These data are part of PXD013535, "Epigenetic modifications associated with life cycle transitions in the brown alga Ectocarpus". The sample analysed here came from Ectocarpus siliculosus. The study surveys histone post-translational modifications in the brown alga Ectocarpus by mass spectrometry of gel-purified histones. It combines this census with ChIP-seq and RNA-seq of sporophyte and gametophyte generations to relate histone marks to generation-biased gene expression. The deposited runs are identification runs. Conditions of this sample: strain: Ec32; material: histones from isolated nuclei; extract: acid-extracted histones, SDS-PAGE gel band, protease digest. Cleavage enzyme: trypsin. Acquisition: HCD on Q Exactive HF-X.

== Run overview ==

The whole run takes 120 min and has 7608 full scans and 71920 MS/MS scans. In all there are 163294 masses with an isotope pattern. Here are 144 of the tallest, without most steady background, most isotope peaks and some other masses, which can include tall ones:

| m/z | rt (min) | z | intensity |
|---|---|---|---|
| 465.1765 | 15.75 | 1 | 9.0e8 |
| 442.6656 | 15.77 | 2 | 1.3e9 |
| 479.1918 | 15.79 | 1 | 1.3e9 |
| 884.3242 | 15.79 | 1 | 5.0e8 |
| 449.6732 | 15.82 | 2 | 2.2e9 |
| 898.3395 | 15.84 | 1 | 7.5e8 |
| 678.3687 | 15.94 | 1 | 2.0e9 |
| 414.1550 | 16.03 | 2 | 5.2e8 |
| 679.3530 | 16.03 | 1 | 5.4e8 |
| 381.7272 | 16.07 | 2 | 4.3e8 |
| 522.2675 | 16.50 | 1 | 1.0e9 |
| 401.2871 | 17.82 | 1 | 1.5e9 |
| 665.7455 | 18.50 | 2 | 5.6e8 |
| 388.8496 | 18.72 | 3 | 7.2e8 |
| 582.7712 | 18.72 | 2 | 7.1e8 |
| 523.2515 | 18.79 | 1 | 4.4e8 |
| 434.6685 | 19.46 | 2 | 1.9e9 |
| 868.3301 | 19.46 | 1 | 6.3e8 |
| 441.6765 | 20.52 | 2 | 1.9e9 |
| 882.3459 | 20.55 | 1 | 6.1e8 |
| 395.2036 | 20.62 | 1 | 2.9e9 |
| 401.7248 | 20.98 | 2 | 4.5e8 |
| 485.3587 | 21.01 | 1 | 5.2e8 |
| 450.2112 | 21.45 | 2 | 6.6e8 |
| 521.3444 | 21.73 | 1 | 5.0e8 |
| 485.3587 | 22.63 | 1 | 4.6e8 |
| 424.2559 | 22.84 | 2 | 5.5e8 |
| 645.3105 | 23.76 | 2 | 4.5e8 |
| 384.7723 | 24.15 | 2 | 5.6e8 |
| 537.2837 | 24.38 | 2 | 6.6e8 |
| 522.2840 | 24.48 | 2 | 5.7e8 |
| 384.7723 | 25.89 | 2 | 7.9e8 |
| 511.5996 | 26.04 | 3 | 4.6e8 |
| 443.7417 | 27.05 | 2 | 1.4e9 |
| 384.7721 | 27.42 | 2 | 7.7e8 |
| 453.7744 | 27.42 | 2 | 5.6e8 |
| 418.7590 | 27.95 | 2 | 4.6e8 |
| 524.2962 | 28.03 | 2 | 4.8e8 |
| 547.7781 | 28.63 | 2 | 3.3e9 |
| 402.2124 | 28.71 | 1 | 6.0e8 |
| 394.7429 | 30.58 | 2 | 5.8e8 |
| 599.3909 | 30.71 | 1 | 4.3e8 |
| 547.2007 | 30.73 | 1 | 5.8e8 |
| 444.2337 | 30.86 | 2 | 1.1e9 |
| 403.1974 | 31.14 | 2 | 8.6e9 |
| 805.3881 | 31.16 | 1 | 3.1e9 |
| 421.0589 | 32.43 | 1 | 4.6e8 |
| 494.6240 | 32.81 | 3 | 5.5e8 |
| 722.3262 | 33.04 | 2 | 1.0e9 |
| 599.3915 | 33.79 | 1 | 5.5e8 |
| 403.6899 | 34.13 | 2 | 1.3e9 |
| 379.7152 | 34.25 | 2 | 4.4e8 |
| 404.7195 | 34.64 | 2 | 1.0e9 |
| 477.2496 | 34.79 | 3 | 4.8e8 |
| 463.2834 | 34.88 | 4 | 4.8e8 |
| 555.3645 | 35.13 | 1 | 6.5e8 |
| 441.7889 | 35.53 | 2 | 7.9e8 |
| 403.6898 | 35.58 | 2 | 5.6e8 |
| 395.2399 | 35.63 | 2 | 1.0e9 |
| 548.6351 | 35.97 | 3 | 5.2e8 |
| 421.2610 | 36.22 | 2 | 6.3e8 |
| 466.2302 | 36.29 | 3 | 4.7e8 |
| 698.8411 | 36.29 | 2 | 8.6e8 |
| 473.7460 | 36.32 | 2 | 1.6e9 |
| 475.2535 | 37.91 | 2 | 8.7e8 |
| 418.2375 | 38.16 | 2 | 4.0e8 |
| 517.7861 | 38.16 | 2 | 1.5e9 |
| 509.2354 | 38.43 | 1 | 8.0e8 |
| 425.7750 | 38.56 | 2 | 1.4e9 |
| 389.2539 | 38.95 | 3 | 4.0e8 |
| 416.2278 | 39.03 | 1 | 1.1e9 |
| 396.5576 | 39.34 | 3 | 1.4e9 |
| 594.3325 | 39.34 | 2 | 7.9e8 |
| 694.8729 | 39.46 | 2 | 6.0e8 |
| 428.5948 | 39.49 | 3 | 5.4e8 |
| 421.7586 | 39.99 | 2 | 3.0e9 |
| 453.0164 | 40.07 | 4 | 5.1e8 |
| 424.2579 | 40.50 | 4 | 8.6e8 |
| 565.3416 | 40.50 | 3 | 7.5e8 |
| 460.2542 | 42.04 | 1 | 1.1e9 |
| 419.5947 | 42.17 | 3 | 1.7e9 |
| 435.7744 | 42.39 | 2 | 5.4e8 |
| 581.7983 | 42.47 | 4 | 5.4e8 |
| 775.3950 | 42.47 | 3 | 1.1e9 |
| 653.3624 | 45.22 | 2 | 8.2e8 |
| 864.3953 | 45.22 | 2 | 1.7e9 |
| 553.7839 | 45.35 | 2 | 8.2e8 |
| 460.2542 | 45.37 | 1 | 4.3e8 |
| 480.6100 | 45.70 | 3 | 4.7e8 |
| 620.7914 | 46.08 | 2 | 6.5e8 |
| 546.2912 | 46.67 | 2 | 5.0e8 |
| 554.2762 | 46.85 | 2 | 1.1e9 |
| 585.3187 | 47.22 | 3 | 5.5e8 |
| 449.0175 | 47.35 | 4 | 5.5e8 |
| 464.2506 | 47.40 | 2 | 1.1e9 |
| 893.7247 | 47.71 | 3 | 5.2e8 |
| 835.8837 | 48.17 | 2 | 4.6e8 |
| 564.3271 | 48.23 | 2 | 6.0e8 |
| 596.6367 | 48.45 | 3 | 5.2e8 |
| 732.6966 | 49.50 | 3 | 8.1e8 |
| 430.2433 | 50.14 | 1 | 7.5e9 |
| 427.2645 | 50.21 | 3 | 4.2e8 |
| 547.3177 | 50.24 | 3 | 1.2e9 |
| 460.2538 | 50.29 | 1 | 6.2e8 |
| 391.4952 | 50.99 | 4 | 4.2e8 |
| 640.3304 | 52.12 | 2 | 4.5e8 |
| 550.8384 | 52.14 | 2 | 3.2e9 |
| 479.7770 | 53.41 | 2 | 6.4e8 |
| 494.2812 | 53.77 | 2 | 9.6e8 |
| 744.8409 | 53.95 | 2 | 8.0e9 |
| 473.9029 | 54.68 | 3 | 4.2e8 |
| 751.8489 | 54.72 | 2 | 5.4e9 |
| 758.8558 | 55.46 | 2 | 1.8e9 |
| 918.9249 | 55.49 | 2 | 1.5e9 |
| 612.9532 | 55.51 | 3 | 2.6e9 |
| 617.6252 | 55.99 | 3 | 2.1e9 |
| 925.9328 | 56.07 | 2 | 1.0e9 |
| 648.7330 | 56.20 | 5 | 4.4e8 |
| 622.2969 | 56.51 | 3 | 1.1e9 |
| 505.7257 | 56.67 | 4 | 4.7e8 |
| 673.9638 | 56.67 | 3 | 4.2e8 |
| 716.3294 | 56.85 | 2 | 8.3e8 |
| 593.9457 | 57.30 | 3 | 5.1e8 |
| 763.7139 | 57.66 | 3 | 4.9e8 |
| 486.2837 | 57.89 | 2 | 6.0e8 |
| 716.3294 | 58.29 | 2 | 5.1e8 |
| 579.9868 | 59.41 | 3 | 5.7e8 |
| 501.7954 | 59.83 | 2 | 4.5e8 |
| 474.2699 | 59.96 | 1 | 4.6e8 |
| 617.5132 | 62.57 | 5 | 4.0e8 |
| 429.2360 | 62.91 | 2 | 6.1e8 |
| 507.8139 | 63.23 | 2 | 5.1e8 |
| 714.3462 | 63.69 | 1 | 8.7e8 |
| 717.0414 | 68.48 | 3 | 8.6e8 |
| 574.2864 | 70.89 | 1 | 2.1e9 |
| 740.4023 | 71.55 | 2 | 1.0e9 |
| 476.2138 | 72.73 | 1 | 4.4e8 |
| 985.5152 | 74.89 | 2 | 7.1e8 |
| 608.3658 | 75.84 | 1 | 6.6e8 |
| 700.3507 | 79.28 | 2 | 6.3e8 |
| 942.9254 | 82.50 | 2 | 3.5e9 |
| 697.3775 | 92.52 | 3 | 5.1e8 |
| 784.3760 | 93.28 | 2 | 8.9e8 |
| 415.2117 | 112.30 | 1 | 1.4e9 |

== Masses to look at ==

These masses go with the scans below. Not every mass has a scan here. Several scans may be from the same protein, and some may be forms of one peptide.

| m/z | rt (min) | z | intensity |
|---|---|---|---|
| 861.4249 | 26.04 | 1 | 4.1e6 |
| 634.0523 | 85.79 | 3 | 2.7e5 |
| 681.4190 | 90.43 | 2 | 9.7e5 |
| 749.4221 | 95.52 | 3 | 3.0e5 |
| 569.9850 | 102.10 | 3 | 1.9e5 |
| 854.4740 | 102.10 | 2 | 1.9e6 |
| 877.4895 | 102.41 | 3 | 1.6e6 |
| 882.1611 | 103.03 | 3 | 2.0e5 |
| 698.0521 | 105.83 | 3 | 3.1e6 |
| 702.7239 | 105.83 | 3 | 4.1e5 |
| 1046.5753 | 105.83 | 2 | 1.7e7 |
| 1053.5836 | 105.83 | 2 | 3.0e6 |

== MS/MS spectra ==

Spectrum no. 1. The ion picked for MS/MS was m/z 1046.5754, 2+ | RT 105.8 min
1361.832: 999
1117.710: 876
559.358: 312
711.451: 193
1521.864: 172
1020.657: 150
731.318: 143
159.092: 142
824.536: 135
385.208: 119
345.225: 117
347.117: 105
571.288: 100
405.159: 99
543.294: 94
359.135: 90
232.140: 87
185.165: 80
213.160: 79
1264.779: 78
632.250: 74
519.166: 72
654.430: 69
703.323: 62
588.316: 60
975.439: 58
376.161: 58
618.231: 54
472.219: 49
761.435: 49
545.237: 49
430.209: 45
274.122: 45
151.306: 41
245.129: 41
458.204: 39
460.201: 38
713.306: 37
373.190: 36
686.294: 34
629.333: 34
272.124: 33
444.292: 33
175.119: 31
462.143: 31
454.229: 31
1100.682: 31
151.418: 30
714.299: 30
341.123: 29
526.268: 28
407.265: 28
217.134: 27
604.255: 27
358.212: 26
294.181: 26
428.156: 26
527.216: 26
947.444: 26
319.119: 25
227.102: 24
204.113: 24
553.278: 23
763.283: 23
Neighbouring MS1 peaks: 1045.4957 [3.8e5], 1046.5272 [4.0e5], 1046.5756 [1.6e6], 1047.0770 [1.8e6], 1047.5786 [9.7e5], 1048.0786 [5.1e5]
ID: LVGDWC(cam)PFPPVLGPLVLGR
How sure: confident
Fragment assignments: 159.092 = W immonium, 175.119 = y(1), 185.165 = a(2), 213.160 = b(2), 217.134 = int(PF-CO), 232.140 = y(2), 245.129 = int(PF), 272.124 = int(VGD), 294.181 = int(PPV), 345.225 = y(3), 347.117 = int(WC(cam)), 359.135 = int(GDW), 385.208 = b(4), 405.159 = int(C(cam)PF), 407.265 = int(PPVL), 444.292 = y(4), 458.204 = int(VGDW), 462.143 = int(DWC(cam)), 519.166 = int(GDWC(cam)), 543.294 = a(5), 553.278 = b(5)-H2O, 559.358 = y(11)^2, 571.288 = b(5), 654.430 = y(6), 703.323 = a(6), 711.451 = y(7), 713.306 = b(6)-H2O, 731.318 = b(6), 761.435 = y(14)^2, 824.536 = y(8), 947.444 = a(8), 975.439 = b(8), 1020.657 = y(10), 1100.682 = y(11)-NH3, 1117.710 = y(11), 1264.779 = y(12), 1361.832 = y(13), 1521.864 = y(14)

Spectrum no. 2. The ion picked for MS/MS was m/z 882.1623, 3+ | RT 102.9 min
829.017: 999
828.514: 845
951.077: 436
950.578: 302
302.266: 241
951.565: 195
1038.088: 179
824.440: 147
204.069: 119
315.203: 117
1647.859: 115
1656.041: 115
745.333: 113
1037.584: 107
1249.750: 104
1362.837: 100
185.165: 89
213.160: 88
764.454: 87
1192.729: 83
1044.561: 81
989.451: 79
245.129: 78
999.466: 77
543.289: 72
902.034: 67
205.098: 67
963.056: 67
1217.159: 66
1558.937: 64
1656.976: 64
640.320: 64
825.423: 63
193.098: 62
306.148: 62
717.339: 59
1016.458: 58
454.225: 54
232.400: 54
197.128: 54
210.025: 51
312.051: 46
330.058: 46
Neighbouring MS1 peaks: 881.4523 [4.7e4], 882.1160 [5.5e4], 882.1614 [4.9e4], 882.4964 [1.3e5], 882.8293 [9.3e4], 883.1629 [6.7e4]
ID: LVGDWC(pam)PFPPVLGPLVLGRLEPAK
How sure: possible
Fragment assignments: 185.165 = a(2), 213.160 = b(2), 315.203 = y(3), 717.339 = a(6), 745.333 = b(6), 828.514 = y(16)^2, 829.017 = y(16)^2 isotope, 902.034 = y(17)^2, 950.578 = y(18)^2, 951.077 = y(18)^2 isotope, 989.451 = b(8), 1037.584 = y(19)^2, 1038.088 = y(19)^2 isotope, 1044.561 = b(19)^2, 1192.729 = y(11), 1249.750 = y(12), 1362.837 = y(13), 1558.937 = y(15), 1656.041 = y(16)

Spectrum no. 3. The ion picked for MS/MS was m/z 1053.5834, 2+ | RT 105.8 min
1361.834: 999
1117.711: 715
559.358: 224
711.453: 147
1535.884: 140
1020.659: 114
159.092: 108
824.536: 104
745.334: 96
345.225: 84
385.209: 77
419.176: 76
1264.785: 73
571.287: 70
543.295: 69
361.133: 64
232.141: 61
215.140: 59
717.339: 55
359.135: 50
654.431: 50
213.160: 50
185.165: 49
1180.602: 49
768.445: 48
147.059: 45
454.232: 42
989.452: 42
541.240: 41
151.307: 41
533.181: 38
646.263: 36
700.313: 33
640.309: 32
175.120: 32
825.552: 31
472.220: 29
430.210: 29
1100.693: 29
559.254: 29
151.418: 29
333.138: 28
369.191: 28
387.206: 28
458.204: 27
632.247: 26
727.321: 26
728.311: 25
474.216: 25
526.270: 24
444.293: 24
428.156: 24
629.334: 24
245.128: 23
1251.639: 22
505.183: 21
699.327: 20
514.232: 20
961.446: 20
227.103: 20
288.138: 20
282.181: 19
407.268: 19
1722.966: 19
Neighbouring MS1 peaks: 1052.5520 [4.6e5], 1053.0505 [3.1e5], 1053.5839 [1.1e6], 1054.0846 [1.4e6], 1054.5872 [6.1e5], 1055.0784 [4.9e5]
Against scan 1, this peptide measures about 14.02 Da heavier. Shared peaks include that scan's y(6), y(7), y(8), y(10), y(11), y(11)^2, y(12) and y(13). Moved by the same mass, divided by the ion's charge: scan 1's b(6) to 745.334, b(8) to 989.452, y(14) to 1535.884, y(14)^2 to 768.445.
ID: LVGDWC(pam)PFPPVLGPLVLGR
How sure: probable
Fragment assignments: 159.092 = W immonium, 175.120 = y(1), 185.165 = a(2), 213.160 = b(2), 232.141 = y(2), 245.128 = int(PF), 333.138 = int(WC(pam)-CO), 345.225 = y(3), 359.135 = int(GDW), 361.133 = int(WC(pam)), 385.209 = b(4), 407.268 = int(PPVL), 419.176 = int(C(pam)PF), 444.293 = y(4), 458.204 = int(VGDW), 533.181 = int(GDWC(pam)), 543.295 = a(5), 559.358 = y(11)^2, 571.287 = b(5), 654.431 = y(6), 711.453 = y(7), 717.339 = a(6), 727.321 = b(6)-H2O, 745.334 = b(6), 768.445 = y(14)^2, 824.536 = y(8), 989.452 = b(8), 1020.659 = y(10), 1100.693 = y(11)-NH3, 1117.711 = y(11), 1264.785 = y(12), 1361.834 = y(13), 1535.884 = y(14)

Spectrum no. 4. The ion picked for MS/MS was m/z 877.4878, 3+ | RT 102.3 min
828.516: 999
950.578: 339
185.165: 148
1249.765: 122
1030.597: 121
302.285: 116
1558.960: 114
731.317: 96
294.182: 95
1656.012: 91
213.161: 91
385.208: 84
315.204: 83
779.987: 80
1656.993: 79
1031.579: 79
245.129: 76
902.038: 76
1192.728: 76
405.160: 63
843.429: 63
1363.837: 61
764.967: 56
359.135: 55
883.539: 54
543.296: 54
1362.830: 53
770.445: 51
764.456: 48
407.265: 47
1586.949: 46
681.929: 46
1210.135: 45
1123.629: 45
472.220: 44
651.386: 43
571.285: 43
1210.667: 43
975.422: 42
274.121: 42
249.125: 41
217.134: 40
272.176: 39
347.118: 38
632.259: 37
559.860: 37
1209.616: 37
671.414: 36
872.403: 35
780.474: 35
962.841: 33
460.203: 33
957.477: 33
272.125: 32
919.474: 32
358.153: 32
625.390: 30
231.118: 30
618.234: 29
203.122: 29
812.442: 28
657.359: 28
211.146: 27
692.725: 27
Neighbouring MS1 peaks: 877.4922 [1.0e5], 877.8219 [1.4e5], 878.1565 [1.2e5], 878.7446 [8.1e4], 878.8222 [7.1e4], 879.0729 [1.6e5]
Against scan 1, the neutral mass is about 538.31 Da heavier. Shared peaks include scan 1's b(2), b(4), b(5), b(6) and b(8). Moved by the same mass: that scan's y(2) to 770.445 (y(7) here), y(3) to 883.539 (y(8) here), y(6) to 1192.728 (y(11) here), y(7) to 1249.765 (y(12) here), y(8) to 1362.830 (y(13) here).
ID: LVGDWC(cam)PFPPVLGPLVLGRLEPAK
How sure: confident
Fragment assignments: 185.165 = a(2), 211.146 = int(PL), 213.161 = b(2), 217.134 = int(PF-CO), 245.129 = int(PF), 272.125 = int(VGD), 294.182 = int(PPV), 315.204 = y(3), 347.118 = int(WC(cam)), 359.135 = int(GDW), 385.208 = b(4), 405.160 = int(C(cam)PF), 407.265 = int(PPVL), 571.285 = b(5), 625.390 = y(12)^2, 651.386 = int(PFPPVL), 681.929 = y(13)^2, 731.317 = b(6), 770.445 = y(7), 779.987 = y(15)^2, 828.516 = y(16)^2, 883.539 = y(8), 902.038 = y(17)^2, 950.578 = y(18)^2, 975.422 = b(8), 1030.597 = y(19)^2, 1123.629 = y(20)^2, 1192.728 = y(11), 1249.765 = y(12), 1362.830 = y(13), 1363.837 = y(13) isotope, 1558.960 = y(15), 1656.012 = y(16)

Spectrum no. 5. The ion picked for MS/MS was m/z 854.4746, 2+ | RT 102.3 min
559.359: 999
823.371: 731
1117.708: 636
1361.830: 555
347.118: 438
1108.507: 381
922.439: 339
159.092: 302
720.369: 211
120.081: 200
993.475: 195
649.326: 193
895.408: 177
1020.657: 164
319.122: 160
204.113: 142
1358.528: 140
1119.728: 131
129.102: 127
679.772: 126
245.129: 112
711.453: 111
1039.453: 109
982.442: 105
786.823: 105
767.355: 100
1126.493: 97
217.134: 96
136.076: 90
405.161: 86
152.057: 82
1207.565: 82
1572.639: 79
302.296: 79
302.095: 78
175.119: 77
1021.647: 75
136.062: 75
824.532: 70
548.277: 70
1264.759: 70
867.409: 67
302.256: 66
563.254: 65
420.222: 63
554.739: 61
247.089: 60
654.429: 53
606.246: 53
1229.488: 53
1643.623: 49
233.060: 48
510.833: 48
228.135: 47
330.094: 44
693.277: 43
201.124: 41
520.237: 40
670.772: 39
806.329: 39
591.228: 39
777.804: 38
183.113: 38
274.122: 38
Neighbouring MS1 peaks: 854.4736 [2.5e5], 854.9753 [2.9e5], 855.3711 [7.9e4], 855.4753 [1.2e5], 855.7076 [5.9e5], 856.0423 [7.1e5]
Relative to scan 1, this peptide measures about 384.20 Da lighter. Shared peaks include that scan's y(1), y(6), y(7), y(8), y(10), y(11), y(11)^2 and y(13). Moved by the same mass: scan 1's b(6) to 347.118 (b(2) here).
ID: WC(cam)PFPPVLGPLVLGR
How sure: confident
Fragment assignments: 120.081 = F immonium, 159.092 = W immonium, 175.119 = y(1), 217.134 = int(PF-CO), 245.129 = int(PF), 319.122 = a(2), 347.118 = b(2), 405.161 = int(C(cam)PF), 510.833 = y(10)^2, 559.359 = y(11)^2, 654.429 = y(6), 711.453 = y(7), 824.532 = y(8), 1020.657 = y(10), 1117.708 = y(11), 1361.830 = y(13)

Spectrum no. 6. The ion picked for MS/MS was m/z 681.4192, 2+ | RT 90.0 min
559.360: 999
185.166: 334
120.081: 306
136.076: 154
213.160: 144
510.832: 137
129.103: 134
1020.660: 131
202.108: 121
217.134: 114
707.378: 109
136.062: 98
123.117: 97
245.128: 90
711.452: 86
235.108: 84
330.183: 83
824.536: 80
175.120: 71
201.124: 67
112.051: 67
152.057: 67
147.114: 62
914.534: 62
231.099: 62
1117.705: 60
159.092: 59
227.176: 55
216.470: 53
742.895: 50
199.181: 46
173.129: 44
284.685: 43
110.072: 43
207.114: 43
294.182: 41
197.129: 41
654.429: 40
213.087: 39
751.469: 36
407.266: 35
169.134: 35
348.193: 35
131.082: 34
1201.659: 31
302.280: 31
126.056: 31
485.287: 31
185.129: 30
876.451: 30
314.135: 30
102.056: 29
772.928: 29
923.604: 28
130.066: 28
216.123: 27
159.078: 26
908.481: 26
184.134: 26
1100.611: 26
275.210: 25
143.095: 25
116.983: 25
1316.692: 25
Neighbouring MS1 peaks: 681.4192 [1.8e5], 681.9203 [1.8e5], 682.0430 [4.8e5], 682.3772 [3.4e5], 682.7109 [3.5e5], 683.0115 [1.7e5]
Against scan 5, the neutral mass is about 346.11 Da lighter. Recurring here: scan 5's y(1), y(6), y(7), y(8), y(10), y(10)^2, y(11) and y(11)^2.
ID: PFPPVLGPLVLGR
How sure: confident
Fragment assignments: 120.081 = F immonium, 169.134 = int(PV-CO), 175.120 = y(1), 185.166 = int(VL-CO), 197.129 = int(PV), 213.160 = int(VL), 217.134 = a(2), 245.128 = b(2), 294.182 = int(PPV), 407.266 = int(PPVL), 510.832 = y(10)^2, 559.360 = y(11)^2, 654.429 = y(6), 711.452 = y(7), 824.536 = y(8), 923.604 = y(9), 1020.660 = y(10), 1117.705 = y(11)

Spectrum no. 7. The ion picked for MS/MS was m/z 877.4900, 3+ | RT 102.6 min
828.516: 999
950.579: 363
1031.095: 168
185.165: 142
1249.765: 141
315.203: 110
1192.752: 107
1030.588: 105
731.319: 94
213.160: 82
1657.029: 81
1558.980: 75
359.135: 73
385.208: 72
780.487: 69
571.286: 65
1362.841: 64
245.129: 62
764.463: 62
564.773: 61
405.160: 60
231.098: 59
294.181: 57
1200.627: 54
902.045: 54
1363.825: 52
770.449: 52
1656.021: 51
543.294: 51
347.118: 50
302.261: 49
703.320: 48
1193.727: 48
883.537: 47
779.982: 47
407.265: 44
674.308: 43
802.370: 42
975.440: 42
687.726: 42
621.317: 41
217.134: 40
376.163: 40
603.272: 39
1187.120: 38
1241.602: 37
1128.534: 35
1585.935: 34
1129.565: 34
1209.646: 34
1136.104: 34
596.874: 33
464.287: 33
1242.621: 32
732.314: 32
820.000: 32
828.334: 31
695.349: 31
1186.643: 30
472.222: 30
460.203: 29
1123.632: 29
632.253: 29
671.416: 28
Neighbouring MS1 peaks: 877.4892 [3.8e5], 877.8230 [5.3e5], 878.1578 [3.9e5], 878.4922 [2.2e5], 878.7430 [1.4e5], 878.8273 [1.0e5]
The same precursor as scan 4 and at about the same time. Shared peaks include scan 4's y(15), y(15)^2, y(16), y(16)^2, y(17)^2, y(18)^2, y(19)^2 and y(20)^2.
ID: LVGDWC(cam)PFPPVLGPLVLGRLEPAK
How sure: confident
Fragment assignments: 185.165 = a(2), 213.160 = b(2), 217.134 = int(PF-CO), 245.129 = int(PF), 294.181 = int(PPV), 315.203 = y(3), 347.118 = int(WC(cam)), 359.135 = int(GDW), 385.208 = b(4), 405.160 = int(C(cam)PF), 407.265 = int(PPVL), 464.287 = int(PPVLG), 543.294 = a(5), 571.286 = b(5), 596.874 = y(11)^2, 703.320 = a(6), 731.319 = b(6), 770.449 = y(7), 779.982 = y(15)^2, 780.487 = y(15)^2 isotope, 820.000 = y(16)-NH3^2, 828.516 = y(16)^2, 883.537 = y(8), 902.045 = y(17)^2, 950.579 = y(18)^2, 975.440 = b(8), 1030.588 = y(19)^2, 1031.095 = y(19)^2 isotope, 1123.632 = y(20)^2, 1192.752 = y(11), 1209.646 = y(22)^2, 1249.765 = y(12), 1362.841 = y(13), 1558.980 = y(15), 1656.021 = y(16), 1657.029 = y(16) isotope

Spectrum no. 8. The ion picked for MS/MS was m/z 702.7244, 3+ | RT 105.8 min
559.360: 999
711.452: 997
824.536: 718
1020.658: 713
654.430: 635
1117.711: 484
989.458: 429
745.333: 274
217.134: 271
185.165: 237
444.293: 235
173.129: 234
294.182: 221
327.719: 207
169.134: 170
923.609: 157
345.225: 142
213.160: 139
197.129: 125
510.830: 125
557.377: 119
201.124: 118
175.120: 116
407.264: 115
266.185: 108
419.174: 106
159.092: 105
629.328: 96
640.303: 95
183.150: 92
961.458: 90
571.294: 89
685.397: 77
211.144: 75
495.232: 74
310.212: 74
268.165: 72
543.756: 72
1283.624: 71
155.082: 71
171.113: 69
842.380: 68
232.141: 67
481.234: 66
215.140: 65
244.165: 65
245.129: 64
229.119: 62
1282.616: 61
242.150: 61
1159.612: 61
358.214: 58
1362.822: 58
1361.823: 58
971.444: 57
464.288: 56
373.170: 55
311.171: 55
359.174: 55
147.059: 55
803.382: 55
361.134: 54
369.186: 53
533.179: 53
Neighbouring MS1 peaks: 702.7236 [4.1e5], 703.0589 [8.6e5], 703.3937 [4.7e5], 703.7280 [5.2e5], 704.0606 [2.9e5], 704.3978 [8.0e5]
The same neutral mass as scan 3, in a different charge state and at about the same time. Recurring here: that scan's y(4), y(6), y(7), y(8), y(10), y(11), y(11)^2 and y(13).
ID: LVGDWC(pam)PFPPVLGPLVLGR
How sure: probable
Fragment assignments: 155.082 = int(GP), 159.092 = W immonium, 169.134 = int(PV-CO), 171.113 = int(LG), 175.120 = y(1), 183.150 = int(PL-CO), 185.165 = a(2), 197.129 = int(PV), 211.144 = int(PL), 213.160 = b(2), 217.134 = int(PF-CO), 232.141 = y(2), 245.129 = int(PF), 268.165 = int(LGP), 294.182 = int(PPV), 310.212 = int(PVL), 327.719 = y(6)^2, 345.225 = y(3), 361.134 = int(WC(pam)), 407.264 = int(PPVL), 419.174 = int(C(pam)PF), 444.293 = y(4), 464.288 = int(PPVLG), 510.830 = y(10)^2, 533.179 = int(GDWC(pam)), 557.377 = y(5), 559.360 = y(11)^2, 571.294 = b(5), 654.430 = y(6), 711.452 = y(7), 745.333 = b(6), 824.536 = y(8), 842.380 = b(7), 923.609 = y(9), 961.458 = a(8), 971.444 = b(8)-H2O, 989.458 = b(8), 1020.658 = y(10), 1117.711 = y(11), 1361.823 = y(13), 1362.822 = y(13) isotope

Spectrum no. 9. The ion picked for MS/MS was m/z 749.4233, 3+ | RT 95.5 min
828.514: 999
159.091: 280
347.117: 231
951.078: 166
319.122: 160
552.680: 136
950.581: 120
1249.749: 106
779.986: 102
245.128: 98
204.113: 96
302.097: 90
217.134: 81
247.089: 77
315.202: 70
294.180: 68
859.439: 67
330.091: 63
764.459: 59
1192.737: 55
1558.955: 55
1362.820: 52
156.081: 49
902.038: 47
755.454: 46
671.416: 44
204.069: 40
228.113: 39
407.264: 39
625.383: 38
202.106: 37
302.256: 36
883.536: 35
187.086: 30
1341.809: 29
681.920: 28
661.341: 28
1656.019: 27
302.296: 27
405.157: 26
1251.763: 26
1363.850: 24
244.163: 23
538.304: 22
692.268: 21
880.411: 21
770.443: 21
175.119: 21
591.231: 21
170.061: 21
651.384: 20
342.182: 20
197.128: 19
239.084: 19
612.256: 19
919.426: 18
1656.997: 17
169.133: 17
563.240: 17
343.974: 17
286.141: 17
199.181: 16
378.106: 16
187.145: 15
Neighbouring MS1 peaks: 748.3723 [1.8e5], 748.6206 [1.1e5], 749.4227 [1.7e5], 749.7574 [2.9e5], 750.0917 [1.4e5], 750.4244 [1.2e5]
Relative to scan 4, this peptide measures about 384.19 Da lighter. Recurring here: that scan's y(13), y(13)^2, y(15), y(15)^2, y(16), y(16)^2, y(17)^2 and y(18)^2. Shifted by that mass: scan 4's b(6) to 347.117 (b(2) here), b(8) to 591.231 (b(4) here).
ID: WC(cam)PFPPVLGPLVLGRLEPAK
How sure: confident
Fragment assignments: 159.091 = W immonium, 169.133 = int(PV-CO), 197.128 = int(PV), 217.134 = int(PF-CO), 245.128 = int(PF), 294.180 = int(PPV), 315.202 = y(3), 319.122 = a(2), 342.182 = int(PFP), 347.117 = b(2), 405.157 = int(C(cam)PF), 407.264 = int(PPVL), 538.304 = int(PFPPV), 563.240 = a(4), 591.231 = b(4), 625.383 = y(12)^2, 651.384 = int(PFPPVL), 681.920 = y(13)^2, 770.443 = y(7), 779.986 = y(15)^2, 828.514 = y(16)^2, 883.536 = y(8), 902.038 = y(17)^2, 950.581 = y(18)^2, 951.078 = y(18)^2 isotope, 1192.737 = y(11), 1249.749 = y(12), 1362.820 = y(13), 1558.955 = y(15), 1656.019 = y(16)

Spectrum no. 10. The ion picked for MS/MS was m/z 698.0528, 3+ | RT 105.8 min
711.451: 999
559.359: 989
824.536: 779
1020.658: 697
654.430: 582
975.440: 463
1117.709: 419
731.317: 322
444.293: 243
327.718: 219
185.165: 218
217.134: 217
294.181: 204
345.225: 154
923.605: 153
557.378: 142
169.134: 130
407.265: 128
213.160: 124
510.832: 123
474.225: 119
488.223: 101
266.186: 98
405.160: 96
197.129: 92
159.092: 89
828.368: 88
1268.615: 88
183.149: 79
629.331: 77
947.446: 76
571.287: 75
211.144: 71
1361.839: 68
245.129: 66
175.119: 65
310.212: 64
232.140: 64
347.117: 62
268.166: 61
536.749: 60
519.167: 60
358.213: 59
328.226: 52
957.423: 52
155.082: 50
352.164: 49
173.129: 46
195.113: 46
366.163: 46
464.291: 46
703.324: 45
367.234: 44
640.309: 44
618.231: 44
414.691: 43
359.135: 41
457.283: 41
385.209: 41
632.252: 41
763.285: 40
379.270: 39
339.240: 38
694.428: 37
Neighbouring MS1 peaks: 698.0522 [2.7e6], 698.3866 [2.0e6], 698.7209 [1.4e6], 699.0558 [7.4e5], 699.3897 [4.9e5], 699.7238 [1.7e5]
The same neutral mass as scan 1, in a different charge state and at about the same time. Shared peaks include that scan's y(4), y(6), y(7), y(8), y(10), y(11), y(11)^2 and y(13).
ID: LVGDWC(cam)PFPPVLGPLVLGR
How sure: confident
Fragment assignments: 155.082 = int(GP), 159.092 = W immonium, 169.134 = int(PV-CO), 175.119 = y(1), 183.149 = int(PL-CO), 185.165 = a(2), 195.113 = int(PP), 197.129 = int(PV), 211.144 = int(PL), 213.160 = b(2), 217.134 = int(PF-CO), 232.140 = y(2), 245.129 = int(PF), 268.166 = int(LGP), 294.181 = int(PPV), 310.212 = int(PVL), 327.718 = y(6)^2, 345.225 = y(3), 347.117 = int(WC(cam)), 359.135 = int(GDW), 367.234 = int(PVLG), 385.209 = b(4), 405.160 = int(C(cam)PF), 407.265 = int(PPVL), 444.293 = y(4), 510.832 = y(10)^2, 519.167 = int(GDWC(cam)), 557.378 = y(5), 559.359 = y(11)^2, 571.287 = b(5), 654.430 = y(6), 694.428 = y(7)-NH3, 703.324 = a(6), 711.451 = y(7), 731.317 = b(6), 824.536 = y(8), 828.368 = b(7), 923.605 = y(9), 947.446 = a(8), 957.423 = b(8)-H2O, 975.440 = b(8), 1020.658 = y(10), 1117.709 = y(11), 1268.615 = b(11), 1361.839 = y(13)

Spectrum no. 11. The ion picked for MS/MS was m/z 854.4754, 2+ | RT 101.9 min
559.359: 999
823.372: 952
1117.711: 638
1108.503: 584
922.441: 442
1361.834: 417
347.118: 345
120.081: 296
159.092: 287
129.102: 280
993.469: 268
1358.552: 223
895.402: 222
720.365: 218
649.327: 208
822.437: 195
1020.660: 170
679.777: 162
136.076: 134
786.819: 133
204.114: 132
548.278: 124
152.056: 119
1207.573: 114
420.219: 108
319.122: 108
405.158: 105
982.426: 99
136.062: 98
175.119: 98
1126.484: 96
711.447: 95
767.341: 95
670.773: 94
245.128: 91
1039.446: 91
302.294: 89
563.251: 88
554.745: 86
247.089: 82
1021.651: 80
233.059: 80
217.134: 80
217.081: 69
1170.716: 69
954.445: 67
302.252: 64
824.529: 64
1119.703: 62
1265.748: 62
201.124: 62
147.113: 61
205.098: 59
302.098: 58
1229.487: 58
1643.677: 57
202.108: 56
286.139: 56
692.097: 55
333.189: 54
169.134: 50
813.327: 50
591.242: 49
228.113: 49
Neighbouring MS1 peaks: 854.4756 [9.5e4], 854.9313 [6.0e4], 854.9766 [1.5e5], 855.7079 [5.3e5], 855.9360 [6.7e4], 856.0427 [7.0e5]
Same precursor as scan 5 and at about the same time. Shared peaks include scan 5's b(2), y(1), y(7), y(8), y(10), y(11), y(11)^2 and y(13).
ID: WC(cam)PFPPVLGPLVLGR
How sure: likely
Fragment assignments: 120.081 = F immonium, 159.092 = W immonium, 175.119 = y(1), 319.122 = a(2), 347.118 = b(2), 405.158 = int(C(cam)PF), 559.359 = y(11)^2, 591.242 = b(4), 711.447 = y(7), 767.341 = b(6)-H2O, 824.529 = y(8), 1020.660 = y(10), 1117.711 = y(11), 1361.834 = y(13)

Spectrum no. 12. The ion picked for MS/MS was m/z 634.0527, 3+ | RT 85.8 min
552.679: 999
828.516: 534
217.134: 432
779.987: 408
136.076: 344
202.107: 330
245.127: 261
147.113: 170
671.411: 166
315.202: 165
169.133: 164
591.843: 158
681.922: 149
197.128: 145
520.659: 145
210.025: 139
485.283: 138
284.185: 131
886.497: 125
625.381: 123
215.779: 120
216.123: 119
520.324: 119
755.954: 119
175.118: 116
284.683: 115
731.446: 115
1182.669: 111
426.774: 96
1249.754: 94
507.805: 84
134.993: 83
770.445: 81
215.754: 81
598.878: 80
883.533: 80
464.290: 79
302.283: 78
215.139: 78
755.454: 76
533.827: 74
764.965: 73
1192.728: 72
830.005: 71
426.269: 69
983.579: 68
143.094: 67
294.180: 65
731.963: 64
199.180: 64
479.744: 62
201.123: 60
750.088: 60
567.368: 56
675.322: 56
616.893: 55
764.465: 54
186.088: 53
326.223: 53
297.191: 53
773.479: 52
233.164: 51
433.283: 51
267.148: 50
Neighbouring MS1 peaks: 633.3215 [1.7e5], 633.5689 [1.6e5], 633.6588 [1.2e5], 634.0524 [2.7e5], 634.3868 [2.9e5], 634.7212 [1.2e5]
Against scan 9, this peptide measures about 346.11 Da lighter. Shared peaks include that scan's y(7), y(8), y(11), y(12), y(12)^2, y(13)^2, y(15)^2 and y(16)^2.
ID: PFPPVLGPLVLGRLEPAK
How sure: confident
Fragment assignments: 147.113 = y(1), 201.123 = y(2)-NH3, 217.134 = a(2), 245.127 = b(2), 294.180 = int(PPV), 297.191 = y(3)-H2O, 315.202 = y(3), 520.324 = y(15)^3, 520.659 = y(15)^3 isotope, 552.679 = y(16)^3, 625.381 = y(12)^2, 681.922 = y(13)^2, 770.445 = y(7), 779.987 = y(15)^2, 828.516 = y(16)^2, 883.533 = y(8), 1192.728 = y(11), 1249.754 = y(12)

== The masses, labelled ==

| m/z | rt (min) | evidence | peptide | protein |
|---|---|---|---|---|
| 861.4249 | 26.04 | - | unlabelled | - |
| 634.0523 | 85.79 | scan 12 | PFPPVLGPLVLGRLEPAK | Ferredoxin component (D8LQ48) |
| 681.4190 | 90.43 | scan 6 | PFPPVLGPLVLGR | Ferredoxin component (D8LQ48) |
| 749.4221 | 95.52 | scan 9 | WC(cam)PFPPVLGPLVLGRLEPAK | Ferredoxin component (D8LQ48) |
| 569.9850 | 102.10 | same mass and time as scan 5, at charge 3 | WC(cam)PFPPVLGPLVLGR | Ferredoxin component (D8LQ48) |
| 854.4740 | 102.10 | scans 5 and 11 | WC(cam)PFPPVLGPLVLGR | Ferredoxin component (D8LQ48) |
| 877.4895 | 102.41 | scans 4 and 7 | LVGDWC(cam)PFPPVLGPLVLGRLEPAK | Ferredoxin component (D8LQ48) |
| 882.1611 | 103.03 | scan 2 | LVGDWC(pam)PFPPVLGPLVLGRLEPAK (only a guess) | Ferredoxin component (D8LQ48), if the peptide is right |
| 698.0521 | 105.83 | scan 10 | LVGDWC(cam)PFPPVLGPLVLGR | Ferredoxin component (D8LQ48) |
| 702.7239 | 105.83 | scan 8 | LVGDWC(pam)PFPPVLGPLVLGR | Ferredoxin component (D8LQ48) |
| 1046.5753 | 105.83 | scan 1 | LVGDWC(cam)PFPPVLGPLVLGR | Ferredoxin component (D8LQ48) |
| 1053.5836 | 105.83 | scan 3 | LVGDWC(pam)PFPPVLGPLVLGR | Ferredoxin component (D8LQ48) |

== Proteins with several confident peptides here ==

- Scans 1, 3, 4, 5, 6, 7, 8, 9, 10 and 12: 6 peptides of Ferredoxin component (Esi_0059_0038, D8LQ48). These scans cover residues 125-148 of its 194 residues. Scans 2 and 11 may belong here too.